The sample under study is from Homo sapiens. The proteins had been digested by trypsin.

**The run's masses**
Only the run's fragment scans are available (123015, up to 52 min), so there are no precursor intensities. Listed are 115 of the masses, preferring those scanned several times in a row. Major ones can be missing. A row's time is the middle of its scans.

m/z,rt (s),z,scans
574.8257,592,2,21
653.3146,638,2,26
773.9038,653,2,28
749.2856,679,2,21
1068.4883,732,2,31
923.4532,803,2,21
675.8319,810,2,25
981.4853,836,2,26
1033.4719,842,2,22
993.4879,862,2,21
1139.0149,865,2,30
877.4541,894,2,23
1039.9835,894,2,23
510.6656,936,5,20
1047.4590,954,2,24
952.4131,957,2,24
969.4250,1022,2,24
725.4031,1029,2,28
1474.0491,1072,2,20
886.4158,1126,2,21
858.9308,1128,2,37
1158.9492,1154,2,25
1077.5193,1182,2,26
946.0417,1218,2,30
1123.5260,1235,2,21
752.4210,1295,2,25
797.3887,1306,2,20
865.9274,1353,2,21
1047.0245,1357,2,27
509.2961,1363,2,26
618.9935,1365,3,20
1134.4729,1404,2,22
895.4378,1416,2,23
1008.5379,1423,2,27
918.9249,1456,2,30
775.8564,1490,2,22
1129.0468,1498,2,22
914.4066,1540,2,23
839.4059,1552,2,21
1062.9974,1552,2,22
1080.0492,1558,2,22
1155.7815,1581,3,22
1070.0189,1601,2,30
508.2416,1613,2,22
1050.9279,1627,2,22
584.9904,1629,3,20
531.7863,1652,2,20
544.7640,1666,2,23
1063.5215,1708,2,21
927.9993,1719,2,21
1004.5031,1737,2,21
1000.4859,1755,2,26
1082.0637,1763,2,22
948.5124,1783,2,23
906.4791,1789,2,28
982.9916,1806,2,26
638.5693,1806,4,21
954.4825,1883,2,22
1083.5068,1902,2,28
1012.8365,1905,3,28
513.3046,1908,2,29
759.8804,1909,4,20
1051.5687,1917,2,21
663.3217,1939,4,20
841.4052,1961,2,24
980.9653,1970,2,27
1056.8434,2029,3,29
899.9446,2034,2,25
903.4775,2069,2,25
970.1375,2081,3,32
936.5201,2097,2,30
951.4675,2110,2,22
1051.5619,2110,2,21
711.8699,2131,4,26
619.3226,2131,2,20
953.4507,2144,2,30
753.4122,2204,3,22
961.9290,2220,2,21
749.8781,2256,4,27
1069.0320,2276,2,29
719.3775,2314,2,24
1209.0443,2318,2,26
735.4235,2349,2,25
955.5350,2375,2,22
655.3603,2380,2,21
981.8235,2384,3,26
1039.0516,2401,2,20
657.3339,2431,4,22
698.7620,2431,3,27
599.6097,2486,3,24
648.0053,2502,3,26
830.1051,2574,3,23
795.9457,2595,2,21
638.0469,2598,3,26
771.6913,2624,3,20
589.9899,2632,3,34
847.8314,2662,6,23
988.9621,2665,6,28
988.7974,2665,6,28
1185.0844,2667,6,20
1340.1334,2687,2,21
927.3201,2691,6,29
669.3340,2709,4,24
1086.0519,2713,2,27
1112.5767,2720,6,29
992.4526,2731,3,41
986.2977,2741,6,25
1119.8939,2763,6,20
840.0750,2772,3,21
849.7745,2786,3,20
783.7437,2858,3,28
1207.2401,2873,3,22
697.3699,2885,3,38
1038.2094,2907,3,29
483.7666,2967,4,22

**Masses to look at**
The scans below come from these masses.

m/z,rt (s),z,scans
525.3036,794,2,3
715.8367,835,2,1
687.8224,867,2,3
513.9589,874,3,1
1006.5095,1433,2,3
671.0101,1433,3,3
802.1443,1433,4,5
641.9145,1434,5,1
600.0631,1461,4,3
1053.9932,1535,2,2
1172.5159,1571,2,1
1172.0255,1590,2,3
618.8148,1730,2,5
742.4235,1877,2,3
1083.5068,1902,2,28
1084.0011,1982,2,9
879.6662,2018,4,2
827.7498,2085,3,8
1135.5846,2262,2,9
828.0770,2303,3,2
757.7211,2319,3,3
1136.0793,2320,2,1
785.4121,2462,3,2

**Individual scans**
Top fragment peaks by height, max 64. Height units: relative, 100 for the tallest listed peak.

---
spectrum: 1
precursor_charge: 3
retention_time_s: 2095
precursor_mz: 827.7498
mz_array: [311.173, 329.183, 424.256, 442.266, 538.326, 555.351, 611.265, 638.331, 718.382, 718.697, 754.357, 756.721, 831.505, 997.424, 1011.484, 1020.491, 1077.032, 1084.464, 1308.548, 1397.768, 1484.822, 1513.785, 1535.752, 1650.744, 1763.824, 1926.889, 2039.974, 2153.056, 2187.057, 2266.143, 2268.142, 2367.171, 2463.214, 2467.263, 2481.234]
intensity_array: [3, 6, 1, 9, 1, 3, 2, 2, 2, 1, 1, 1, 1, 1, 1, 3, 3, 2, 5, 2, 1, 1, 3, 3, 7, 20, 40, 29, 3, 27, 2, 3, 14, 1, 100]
Peak assignments:
y_5	638.331
y_8 +EDD	997.424
y_9 +S	1084.464
y_10^2+ +H	611.265
y_11 +S	1308.548
y_14 +DKV	1650.744
y_15 +L	1763.824
y_16 +Y	1926.889
y_17 +I	2039.974
y_17^2+	1020.491
y_18 +I	2153.056
y_18^2+	1077.032
y_19 +L	2266.143
y_20 +T	2367.171
b_3 +NTL	329.183
b_4 +I	442.266
b_5 +I	555.351
b_7 +YL	831.505
b_12	1397.768
b_13 +S	1484.822
y_17-18^2+	1011.484
b_3-18	311.173
b_4-18	424.256
b_5-17	538.326
precursor	2481.234
Top hit: NTLIIYLDKVSHSEDDC(cam)LAFK
Estimated confidence: confident
Also possible: none close

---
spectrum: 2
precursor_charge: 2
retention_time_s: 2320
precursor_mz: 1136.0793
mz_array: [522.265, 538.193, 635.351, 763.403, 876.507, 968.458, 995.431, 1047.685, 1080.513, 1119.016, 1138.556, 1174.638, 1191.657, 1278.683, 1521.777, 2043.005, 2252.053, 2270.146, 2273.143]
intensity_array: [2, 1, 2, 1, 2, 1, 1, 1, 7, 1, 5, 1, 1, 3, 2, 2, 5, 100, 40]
Peak assignments:
y_9	1080.513
b_5	522.265
b_6 +L	635.351
b_7 +Q	763.403
b_8 +L	876.507
b_11 +N(deam)SI	1191.657
Top hit: DGHVILQLN(deam)SIPSSDFLC(cam)VR
Estimated confidence: tentative
Also possible: none close

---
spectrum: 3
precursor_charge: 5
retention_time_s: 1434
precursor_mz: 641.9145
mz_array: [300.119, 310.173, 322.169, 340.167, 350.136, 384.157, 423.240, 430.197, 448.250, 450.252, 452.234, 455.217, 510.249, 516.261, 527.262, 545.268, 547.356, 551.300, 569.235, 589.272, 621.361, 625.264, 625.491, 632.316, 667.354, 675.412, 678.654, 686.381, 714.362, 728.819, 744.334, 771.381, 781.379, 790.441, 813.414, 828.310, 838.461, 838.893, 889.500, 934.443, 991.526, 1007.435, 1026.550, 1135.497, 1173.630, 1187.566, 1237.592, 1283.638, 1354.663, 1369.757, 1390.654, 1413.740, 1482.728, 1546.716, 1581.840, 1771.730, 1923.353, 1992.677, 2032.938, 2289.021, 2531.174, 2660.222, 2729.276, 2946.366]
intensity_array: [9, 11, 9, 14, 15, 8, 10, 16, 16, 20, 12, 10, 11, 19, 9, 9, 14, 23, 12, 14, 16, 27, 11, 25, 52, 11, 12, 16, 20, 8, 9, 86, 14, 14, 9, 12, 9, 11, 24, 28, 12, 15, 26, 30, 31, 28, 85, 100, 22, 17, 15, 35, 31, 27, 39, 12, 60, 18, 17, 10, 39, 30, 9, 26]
Peak assignments: none made
Top hit: none found

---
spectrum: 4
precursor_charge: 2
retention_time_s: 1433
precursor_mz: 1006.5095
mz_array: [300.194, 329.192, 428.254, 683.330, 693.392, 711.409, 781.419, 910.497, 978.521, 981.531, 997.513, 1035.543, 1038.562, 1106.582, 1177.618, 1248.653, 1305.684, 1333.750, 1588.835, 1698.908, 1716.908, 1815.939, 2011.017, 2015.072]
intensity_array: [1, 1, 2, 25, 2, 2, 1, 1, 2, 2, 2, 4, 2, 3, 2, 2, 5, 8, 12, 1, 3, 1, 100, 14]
Peak assignments: none made
Top hit: no reliable match

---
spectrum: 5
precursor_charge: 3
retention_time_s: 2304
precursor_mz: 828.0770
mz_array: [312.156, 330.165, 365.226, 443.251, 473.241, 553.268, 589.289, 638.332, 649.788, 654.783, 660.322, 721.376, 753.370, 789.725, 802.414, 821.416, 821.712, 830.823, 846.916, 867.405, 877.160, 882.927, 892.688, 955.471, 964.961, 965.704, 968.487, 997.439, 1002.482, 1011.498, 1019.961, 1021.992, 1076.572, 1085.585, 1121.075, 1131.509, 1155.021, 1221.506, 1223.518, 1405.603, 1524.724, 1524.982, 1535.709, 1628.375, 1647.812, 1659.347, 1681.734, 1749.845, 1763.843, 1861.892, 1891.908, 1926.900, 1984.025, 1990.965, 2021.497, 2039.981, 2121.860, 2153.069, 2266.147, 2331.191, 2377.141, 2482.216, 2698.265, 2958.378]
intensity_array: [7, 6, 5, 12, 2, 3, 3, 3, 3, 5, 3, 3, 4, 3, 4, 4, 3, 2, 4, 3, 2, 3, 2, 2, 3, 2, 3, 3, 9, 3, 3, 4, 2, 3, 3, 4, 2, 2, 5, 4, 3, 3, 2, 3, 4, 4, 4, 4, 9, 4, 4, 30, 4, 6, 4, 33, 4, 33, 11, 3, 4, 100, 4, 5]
Against scan 1, the neutral mass is about 0.98 Da heavier. Shared peaks include that scan's y_5, y_8, y_15, y_16, y_17, y_18 and y_19. Moved by the same mass: scan 1's b_3 to 330.165, b_4 to 443.251.
Peak assignments:
y_5	638.332
y_6 +D	753.370
y_8 +ED	997.439
y_10 +HS	1221.506
y_11^2+ +S	654.783
y_13 +KV	1535.709
y_15 +LD	1763.843
y_16 +Y	1926.900
y_17 +I	2039.981
y_18 +I	2153.069
y_19 +L	2266.147
b_3 +N(deam)TL	330.165
b_4 +I	443.251
y_17-18^2+	1011.498
b_3-18	312.156
precursor	2482.216
Top hit: N(deam)TLIIYLDKVSHSEDDC(cam)LAFK
Estimated confidence: fairly confident
Also possible: none close

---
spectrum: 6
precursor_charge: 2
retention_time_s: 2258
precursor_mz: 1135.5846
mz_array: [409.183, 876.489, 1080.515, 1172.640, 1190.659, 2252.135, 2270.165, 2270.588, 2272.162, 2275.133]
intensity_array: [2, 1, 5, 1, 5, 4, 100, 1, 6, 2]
Peak assignments:
y_9	1080.515
b_4	409.183
b_8	876.489
b_11 +NSI	1190.659
b_11-18	1172.640
precursor	2270.165
Top hit: DGHVILQLNSIPSSDFLC(cam)VR
Estimated confidence: tentative
Also possible: none close

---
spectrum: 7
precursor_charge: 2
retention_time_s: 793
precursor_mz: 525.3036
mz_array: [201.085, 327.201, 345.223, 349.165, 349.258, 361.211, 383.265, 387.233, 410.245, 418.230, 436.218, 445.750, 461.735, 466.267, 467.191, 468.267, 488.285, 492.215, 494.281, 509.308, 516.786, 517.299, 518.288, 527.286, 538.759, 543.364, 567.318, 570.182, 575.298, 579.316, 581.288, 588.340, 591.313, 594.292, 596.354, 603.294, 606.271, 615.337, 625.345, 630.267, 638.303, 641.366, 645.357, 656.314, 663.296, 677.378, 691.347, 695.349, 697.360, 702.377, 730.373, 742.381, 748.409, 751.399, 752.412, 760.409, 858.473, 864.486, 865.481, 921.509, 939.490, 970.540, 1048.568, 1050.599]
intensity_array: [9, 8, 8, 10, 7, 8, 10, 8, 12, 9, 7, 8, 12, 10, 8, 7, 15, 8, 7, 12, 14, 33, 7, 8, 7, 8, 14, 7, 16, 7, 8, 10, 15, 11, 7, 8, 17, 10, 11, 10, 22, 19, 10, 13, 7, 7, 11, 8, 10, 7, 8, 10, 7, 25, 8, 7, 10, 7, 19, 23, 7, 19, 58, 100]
Peak assignments:
y_5	638.303
y_6 +I	751.399
y_7 +L	864.486
b_5	641.366
b_4-17	509.308
precursor-17^2+	516.786
Top hit: K(cam)LINDYVK
Estimated confidence: doubtful
Also possible: (cam)-KLINDYVK, doubtful
These differ only in where the modification sits.

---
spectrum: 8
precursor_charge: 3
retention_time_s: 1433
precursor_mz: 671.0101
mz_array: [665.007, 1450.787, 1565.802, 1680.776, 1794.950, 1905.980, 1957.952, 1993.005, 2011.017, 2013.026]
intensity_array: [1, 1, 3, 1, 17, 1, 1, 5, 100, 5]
Peak assignments:
y_12	1450.787
y_13 +D	1565.802
y_15 +TK	1794.950
b_14	1680.776
y_16-18	1905.980
precursor-18^3+	665.007
precursor	2011.017
Top hit: SETKDLLFRDDTVC(cam)LAK
Estimated confidence: fairly confident
Also possible: none close

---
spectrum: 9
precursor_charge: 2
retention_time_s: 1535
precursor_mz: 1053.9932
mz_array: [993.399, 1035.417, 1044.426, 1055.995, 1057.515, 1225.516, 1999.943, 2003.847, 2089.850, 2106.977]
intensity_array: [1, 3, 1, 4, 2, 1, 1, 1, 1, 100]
Peak assignments:
precursor	2106.977
Top hit: (pyro)-QVKDNENVVNEYSSELEK
Estimated confidence: tentative
Also possible: none close

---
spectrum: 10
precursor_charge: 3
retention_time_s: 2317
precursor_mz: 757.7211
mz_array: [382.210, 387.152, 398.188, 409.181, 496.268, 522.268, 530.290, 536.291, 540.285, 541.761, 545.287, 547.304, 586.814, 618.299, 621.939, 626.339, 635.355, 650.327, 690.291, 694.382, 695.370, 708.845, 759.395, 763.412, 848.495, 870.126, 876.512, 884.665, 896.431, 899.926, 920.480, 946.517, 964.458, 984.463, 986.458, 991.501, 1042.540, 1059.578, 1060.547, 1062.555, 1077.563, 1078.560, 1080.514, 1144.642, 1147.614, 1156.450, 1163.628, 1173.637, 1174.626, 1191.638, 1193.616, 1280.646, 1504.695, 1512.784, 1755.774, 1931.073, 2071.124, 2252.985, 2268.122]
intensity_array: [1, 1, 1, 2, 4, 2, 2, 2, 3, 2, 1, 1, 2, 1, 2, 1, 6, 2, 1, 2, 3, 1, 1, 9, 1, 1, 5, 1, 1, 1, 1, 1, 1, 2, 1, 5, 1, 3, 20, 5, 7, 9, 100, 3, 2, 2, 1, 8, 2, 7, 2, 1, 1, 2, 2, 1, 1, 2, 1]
Peak assignments:
y_4	547.304
y_5 +F	694.382
y_7 +SD	896.431
y_9 +PS	1080.514
y_10 +I	1193.616
y_11 +S	1280.646
b_4	409.181
b_5 +I	522.268
b_6 +L	635.355
b_7 +Q	763.412
b_7^2+	382.210
b_9^2+ +LN(deam)	496.268
b_10 +S	1078.560
b_11 +I	1191.638
b_10-18	1060.547
b_11-18	1173.637
b_11-17	1174.626
int(PSSD)	387.152
Top hit: DGHVILQLN(deam)SIPSSDFLC(cam)VR
Estimated confidence: confident
Also possible: none close

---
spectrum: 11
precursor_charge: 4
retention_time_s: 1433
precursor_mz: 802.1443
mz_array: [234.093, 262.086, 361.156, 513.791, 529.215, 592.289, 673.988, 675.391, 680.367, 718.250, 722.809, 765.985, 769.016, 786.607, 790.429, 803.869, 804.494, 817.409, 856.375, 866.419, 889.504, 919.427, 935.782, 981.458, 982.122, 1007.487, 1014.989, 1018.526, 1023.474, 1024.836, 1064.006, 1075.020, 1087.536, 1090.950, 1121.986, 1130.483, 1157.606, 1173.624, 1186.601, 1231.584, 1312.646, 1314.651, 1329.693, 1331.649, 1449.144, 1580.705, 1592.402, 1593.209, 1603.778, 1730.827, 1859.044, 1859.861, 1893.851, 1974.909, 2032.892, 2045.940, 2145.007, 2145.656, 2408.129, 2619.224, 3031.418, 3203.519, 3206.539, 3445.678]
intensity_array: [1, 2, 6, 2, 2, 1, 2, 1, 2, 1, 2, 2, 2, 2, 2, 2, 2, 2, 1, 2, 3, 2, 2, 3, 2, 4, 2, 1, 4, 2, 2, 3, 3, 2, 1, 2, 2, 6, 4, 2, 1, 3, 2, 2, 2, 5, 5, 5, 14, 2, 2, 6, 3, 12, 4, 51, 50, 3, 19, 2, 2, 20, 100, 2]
Peak assignments:
y_6	675.391
y_7 +D	790.429
y_8 +V	889.504
y_9^2+ +H	513.791
y_10 +F	1173.624
y_17^3+	673.988
b_8	1087.536
b_9 +V	1186.601
b_16	2032.892
Top hit: (cam)-GKWERPFEVKDTEEEDFHVDQVTTVK
Estimated confidence: doubtful
Also possible: GK(cam)WERPFEVKDTEEEDFHVDQVTTVK, doubtful; GKWE(cam)RPFEVKDTEEEDFHVDQVTTVK, doubtful; GKWERPFE(cam)VKDTEEEDFHVDQVTTVK, doubtful
These differ only in where the modification sits.

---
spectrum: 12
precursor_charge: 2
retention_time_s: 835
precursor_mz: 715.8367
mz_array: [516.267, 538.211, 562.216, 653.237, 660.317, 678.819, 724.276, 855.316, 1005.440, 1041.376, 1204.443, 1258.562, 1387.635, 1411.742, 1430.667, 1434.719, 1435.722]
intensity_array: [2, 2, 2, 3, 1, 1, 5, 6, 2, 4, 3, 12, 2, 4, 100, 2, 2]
Peak assignments:
precursor	1430.667
Top hit: (cam)-DRDGNTLTYYR
Estimated confidence: doubtful
Also possible: D(cam)RDGNTLTYYR, doubtful; DRD(cam)GNTLTYYR, doubtful
These differ only in where the modification sits.

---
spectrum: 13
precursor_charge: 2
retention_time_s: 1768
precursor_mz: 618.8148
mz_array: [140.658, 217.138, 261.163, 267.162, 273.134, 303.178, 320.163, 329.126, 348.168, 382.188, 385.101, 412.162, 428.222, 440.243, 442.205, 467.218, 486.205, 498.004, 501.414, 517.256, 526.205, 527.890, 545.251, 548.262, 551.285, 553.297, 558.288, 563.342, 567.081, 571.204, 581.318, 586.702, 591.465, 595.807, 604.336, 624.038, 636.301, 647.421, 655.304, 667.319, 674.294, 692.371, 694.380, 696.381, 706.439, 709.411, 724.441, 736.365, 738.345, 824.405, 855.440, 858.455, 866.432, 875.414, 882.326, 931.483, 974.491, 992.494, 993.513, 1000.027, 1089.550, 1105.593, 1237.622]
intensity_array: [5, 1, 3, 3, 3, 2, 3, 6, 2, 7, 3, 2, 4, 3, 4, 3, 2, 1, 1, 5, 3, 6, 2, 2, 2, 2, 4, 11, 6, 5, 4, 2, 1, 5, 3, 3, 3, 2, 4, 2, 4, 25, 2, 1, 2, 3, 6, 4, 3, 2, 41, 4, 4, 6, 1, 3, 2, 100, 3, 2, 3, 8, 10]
Peak assignments:
y_2 +QR	303.178
y_5 +EFL	692.371
y_6 +Y	855.440
y_6^2+	428.222
y_7 +H	992.494
y_8 +L	1105.593
y_8^2+	553.297
b_3 +MLH	382.188
b_4 +Y	545.251
b_4^2+	273.134
b_5 +E	674.294
y_7-18	974.491
a_2	217.138
a_4	517.256
Top hit: MLHYEFLQR
Estimated confidence: confident
Also possible: none close

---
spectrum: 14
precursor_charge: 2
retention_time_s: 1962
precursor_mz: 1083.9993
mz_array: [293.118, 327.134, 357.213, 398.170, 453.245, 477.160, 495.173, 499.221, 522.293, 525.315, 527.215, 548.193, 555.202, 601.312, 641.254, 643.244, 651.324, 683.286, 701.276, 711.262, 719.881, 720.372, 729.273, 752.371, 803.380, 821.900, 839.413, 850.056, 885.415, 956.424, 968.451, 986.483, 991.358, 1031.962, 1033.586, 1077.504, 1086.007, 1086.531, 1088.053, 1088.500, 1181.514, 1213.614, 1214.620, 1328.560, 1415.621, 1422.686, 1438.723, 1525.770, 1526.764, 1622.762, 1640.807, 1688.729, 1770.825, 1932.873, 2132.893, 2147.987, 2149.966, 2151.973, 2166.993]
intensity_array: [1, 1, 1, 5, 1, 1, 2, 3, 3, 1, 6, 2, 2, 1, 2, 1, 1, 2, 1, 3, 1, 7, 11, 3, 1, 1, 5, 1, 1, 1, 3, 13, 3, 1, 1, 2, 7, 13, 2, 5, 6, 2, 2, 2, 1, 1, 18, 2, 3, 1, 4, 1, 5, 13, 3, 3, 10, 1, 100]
Peak assignments:
y_4	522.293
y_5 +E	651.324
y_6 +T	752.371
y_7 +S	839.413
y_8 +F	986.483
y_10 +QV	1213.614
y_12 +PQ	1438.723
y_13 +S	1525.770
y_14 +N(deam)	1640.807
y_15^2+ +E	885.415
y_16 +Y	1932.873
b_3 +AYY	398.170
b_4 +E	527.215
b_6 +N(deam)S	729.273
b_10	1181.514
b_11 +F	1328.560
b_12 +S	1415.621
y_3-18	357.213
y_14-18	1622.762
b_6-18	711.262
a_4	499.221
a_6	701.276
precursor	2166.993
int(PQQV)	453.245
int(YEN(deam)S)	495.173
y_10 iso1	1214.620
y_13 iso1	1526.764
Top hit: AYYEN(deam)SPQQVFSTEFEVK
Estimated confidence: fairly confident
Also possible: none close

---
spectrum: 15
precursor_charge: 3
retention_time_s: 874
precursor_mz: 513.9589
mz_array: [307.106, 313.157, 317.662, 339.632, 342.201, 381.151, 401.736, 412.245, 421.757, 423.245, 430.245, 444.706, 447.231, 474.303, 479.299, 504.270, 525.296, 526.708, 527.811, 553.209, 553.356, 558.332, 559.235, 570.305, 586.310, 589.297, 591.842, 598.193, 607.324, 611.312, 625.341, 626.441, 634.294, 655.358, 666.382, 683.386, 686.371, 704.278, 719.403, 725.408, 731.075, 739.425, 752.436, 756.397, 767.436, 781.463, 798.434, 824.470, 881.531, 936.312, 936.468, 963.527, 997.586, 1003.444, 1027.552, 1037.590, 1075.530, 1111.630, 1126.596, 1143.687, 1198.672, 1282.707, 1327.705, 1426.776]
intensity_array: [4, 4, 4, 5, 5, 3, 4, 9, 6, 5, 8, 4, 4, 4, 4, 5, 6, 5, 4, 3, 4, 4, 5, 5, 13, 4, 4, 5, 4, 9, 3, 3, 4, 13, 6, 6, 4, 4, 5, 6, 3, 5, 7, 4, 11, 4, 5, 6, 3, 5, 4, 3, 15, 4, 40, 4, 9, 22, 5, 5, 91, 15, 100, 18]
Peak assignments:
y_10	997.586
y_11^2+ +G	527.811
y_12 +G	1111.630
y_13 +S	1198.672
y_14 +E	1327.705
y_15 +V	1426.776
b_3 +LVE	342.201
b_9	798.434
b_15^2+	683.386
y_7-17	725.408
y_8-17	824.470
y_8-18^2+	412.245
y_11-17	1037.590
y_14-18^2+	655.358
Top hit: LVESGGGVVRPGGSLR
Estimated confidence: confident
Also possible: none close

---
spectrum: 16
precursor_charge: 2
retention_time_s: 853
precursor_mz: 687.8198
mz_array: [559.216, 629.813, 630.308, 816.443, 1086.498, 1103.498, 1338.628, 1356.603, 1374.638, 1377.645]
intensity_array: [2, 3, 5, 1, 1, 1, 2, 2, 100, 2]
Peak assignments:
y_9	1103.498
y_10^2+ +R	630.308
b_5	559.216
Top hit: DRDGN(deam)TLTYYR
Estimated confidence: tentative
Also possible: none close

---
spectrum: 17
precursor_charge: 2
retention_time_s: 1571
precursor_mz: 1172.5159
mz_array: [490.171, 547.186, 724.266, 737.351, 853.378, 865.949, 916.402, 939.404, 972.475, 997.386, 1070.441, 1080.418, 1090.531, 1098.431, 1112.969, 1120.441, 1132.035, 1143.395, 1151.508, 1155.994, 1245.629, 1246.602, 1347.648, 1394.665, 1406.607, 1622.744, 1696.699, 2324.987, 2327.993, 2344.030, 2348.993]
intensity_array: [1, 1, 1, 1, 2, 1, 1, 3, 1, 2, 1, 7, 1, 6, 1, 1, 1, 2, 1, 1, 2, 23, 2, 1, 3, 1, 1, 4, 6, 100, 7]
Peak assignments:
y_6	737.351
y_8 +SN(deam)	939.404
y_11 +PPI	1246.602
y_12 +T	1347.648
b_6	724.266
b_8 +SW	997.386
b_9 +T	1098.431
b_9-18	1080.418
a_9	1070.441
precursor	2344.030
Top hit: YTC(cam)QGNSWTPPISN(deam)SLTC(cam)EK
Estimated confidence: fairly confident
Also possible: none close

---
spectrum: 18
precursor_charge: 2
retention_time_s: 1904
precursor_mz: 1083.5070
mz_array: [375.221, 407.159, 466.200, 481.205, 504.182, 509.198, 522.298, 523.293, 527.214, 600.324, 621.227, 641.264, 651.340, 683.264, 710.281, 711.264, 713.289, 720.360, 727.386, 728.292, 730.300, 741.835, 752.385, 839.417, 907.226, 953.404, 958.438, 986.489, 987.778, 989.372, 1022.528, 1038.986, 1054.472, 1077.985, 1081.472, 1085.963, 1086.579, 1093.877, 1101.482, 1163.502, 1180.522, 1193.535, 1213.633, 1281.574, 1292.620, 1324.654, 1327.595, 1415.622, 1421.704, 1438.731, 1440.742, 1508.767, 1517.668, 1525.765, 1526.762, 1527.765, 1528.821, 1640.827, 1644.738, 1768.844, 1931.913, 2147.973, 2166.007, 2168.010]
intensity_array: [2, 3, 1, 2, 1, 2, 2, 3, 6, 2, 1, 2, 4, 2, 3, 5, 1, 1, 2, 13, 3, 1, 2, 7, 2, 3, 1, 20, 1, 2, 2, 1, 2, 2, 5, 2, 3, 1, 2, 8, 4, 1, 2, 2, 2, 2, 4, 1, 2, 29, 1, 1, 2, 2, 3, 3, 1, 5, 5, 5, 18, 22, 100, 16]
Relative to scan 14, this peptide measures about 0.98 Da lighter. The peaks in common include scan 14's b_4, y_4, y_6, y_7, y_8, y_10, y_12 and y_13. Moved by the same mass: that scan's b_6 to 728.292, b_10 to 1180.522, b_11 to 1327.595, y_16 to 1931.913.
Peak assignments:
y_3 +EVK	375.221
y_4 +F	522.298
y_5 +E	651.340
y_6 +T	752.385
y_7 +S	839.417
y_8 +F	986.489
y_10 +QV	1213.633
y_12 +PQ	1438.731
y_13 +S	1525.765
y_15 +EN	1768.844
y_16 +Y	1931.913
b_4	527.214
b_5 +N	641.264
b_6 +S	728.292
b_8 +PQ	953.404
b_9 +Q	1081.472
b_10 +V	1180.522
b_11 +F	1327.595
b_14 +STE	1644.738
y_11-17	1324.654
y_12-17	1421.704
y_17-18^2+	1038.986
b_4-18	509.198
b_6-18	710.281
b_6-17	711.264
b_10-17	1163.502
precursor	2166.007
int(YEN)	407.159
y_13 iso1	1526.762
y_13 iso2	1527.765
Top hit: AYYENSPQQVFSTEFEVK
Estimated confidence: confident
Also possible: none close

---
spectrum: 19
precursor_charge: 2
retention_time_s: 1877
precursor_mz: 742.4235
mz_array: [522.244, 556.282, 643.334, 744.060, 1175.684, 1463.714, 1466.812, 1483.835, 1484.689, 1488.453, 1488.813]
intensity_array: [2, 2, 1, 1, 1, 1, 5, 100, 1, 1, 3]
Peak assignments:
b_4	522.244
precursor	1483.835
Top hit: RHP(ox)DYSVVLLLR
Estimated confidence: doubtful
Also possible: RH(ox)PDYSVVLLLR, doubtful
These differ only in where the modification sits.

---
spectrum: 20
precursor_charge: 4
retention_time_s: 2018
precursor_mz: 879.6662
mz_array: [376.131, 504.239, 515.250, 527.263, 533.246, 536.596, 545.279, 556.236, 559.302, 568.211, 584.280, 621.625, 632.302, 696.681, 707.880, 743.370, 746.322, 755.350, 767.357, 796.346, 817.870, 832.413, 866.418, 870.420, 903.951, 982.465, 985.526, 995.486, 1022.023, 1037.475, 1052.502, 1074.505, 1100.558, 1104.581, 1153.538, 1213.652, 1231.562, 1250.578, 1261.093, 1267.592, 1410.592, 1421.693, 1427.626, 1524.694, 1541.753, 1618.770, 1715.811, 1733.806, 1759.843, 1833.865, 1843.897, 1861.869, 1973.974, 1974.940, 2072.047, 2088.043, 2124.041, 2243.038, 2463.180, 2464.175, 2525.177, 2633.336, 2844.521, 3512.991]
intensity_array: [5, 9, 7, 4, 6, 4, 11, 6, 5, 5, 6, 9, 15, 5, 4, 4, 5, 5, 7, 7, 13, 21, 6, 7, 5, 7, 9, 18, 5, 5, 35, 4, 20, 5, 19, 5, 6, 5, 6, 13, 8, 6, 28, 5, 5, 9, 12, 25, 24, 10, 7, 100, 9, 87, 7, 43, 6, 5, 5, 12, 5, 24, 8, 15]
Peak assignments:
y_4	504.239
y_5 +Q	632.302
y_7 +SL	832.413
y_8 +Y	995.486
y_9 +G	1052.502
y_10 +T	1153.538
y_11 +N	1267.592
y_12 +C(cam)	1427.626
b_10	982.465
b_15^2+	767.357
b_16^2+ +T	817.870
b_17 +V	1733.806
b_18 +Q	1861.869
b_19 +I	1974.940
b_20 +I	2088.043
b_20^3+	696.681
b_23 +C(cam)NT	2463.180
y_11-17	1250.578
y_12-17	1410.592
b_17-18	1715.811
a_18	1833.865
int(C(cam)NT)	376.131
b_23 iso1	2464.175
Top hit: NGHSESSGLIHLEGDTVQIIC(cam)NTGYSLQNNEK isolated at M+1
Estimated confidence: leaning
Also possible: none close

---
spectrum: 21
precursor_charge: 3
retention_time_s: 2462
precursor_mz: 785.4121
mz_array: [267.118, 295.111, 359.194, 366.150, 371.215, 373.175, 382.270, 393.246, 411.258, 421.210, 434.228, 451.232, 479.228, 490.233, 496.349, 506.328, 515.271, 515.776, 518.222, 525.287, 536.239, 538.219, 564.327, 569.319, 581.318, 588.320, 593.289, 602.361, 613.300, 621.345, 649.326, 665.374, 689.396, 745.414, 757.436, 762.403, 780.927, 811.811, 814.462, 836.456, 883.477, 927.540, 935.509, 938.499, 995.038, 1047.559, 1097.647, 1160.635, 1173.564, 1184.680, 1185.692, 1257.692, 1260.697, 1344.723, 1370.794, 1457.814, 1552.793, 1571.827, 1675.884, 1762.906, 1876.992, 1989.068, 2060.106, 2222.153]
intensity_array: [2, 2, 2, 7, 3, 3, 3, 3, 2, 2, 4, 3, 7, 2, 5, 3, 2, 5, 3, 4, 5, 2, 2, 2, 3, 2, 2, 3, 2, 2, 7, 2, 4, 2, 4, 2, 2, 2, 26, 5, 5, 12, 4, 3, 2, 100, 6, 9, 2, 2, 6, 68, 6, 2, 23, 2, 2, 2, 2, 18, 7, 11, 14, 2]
Peak assignments: none made
Top hit: no confident match

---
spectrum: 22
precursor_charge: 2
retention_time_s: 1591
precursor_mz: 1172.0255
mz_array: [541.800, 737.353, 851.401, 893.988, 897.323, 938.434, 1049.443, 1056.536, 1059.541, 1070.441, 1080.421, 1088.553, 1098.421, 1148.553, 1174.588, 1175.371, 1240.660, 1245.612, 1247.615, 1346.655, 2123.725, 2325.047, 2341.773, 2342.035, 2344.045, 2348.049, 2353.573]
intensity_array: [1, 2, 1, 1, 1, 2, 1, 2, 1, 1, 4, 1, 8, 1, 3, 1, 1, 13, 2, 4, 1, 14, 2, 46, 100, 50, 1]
Relative to scan 17, this peptide measures about 0.98 Da lighter. The peaks in common include scan 17's b_9 and y_6. Shifted by that mass: that scan's y_8 to 938.434, y_11 to 1245.612, y_12 to 1346.655.
Peak assignments:
y_6	737.353
y_7 +N	851.401
y_8 +S	938.434
y_10 +PI	1148.553
y_11 +P	1245.612
y_12 +T	1346.655
b_9	1098.421
b_9-18	1080.421
a_9	1070.441
Top hit: YTC(cam)QGNSWTPPISNSLTC(cam)EK
Estimated confidence: fairly confident
Also possible: none close

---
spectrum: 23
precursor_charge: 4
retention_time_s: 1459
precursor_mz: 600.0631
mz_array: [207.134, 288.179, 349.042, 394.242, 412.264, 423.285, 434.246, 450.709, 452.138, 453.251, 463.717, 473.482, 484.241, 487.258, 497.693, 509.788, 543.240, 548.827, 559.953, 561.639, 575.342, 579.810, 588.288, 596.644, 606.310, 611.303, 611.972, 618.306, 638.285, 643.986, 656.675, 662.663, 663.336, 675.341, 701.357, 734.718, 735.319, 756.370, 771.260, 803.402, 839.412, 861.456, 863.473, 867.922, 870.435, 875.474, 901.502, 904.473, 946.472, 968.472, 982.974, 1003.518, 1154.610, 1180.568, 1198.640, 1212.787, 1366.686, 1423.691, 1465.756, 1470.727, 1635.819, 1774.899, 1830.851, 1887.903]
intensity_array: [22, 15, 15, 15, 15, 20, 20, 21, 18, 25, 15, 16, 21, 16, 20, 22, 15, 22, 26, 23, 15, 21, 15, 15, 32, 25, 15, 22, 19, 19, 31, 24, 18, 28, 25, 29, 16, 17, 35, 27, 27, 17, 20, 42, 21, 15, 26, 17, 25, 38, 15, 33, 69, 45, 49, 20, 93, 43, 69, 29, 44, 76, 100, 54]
Peak assignments: none made
Top hit: no confident match

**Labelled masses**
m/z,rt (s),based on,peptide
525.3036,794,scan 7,K(cam)LINDYVK (only a guess)
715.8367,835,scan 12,(cam)-DRDGNTLTYYR (only a guess)
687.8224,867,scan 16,DRDGN(deam)TLTYYR (only a guess)
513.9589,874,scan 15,LVESGGGVVRPGGSLR
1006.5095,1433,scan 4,unassigned
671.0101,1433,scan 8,SETKDLLFRDDTVC(cam)LAK
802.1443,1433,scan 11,(cam)-GKWERPFEVKDTEEEDFHVDQVTTVK (only a guess)
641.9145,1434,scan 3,unassigned
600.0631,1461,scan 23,unassigned
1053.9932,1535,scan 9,(pyro)-QVKDNENVVNEYSSELEK (uncertain)
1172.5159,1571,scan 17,YTC(cam)QGNSWTPPISN(deam)SLTC(cam)EK
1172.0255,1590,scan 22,YTC(cam)QGNSWTPPISNSLTC(cam)EK
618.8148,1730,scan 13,MLHYEFLQR
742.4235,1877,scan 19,RHP(ox)DYSVVLLLR (only a guess)
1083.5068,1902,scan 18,AYYENSPQQVFSTEFEVK
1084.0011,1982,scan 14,AYYEN(deam)SPQQVFSTEFEVK
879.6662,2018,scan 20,NGHSESSGLIHLEGDTVQIIC(cam)NTGYSLQNNEK isolated at M+1 (uncertain)
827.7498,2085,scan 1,NTLIIYLDKVSHSEDDC(cam)LAFK
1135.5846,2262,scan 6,DGHVILQLNSIPSSDFLC(cam)VR (uncertain)
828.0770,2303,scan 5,N(deam)TLIIYLDKVSHSEDDC(cam)LAFK
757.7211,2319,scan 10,DGHVILQLN(deam)SIPSSDFLC(cam)VR
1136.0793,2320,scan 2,DGHVILQLN(deam)SIPSSDFLC(cam)VR (only a guess)
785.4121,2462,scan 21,unassigned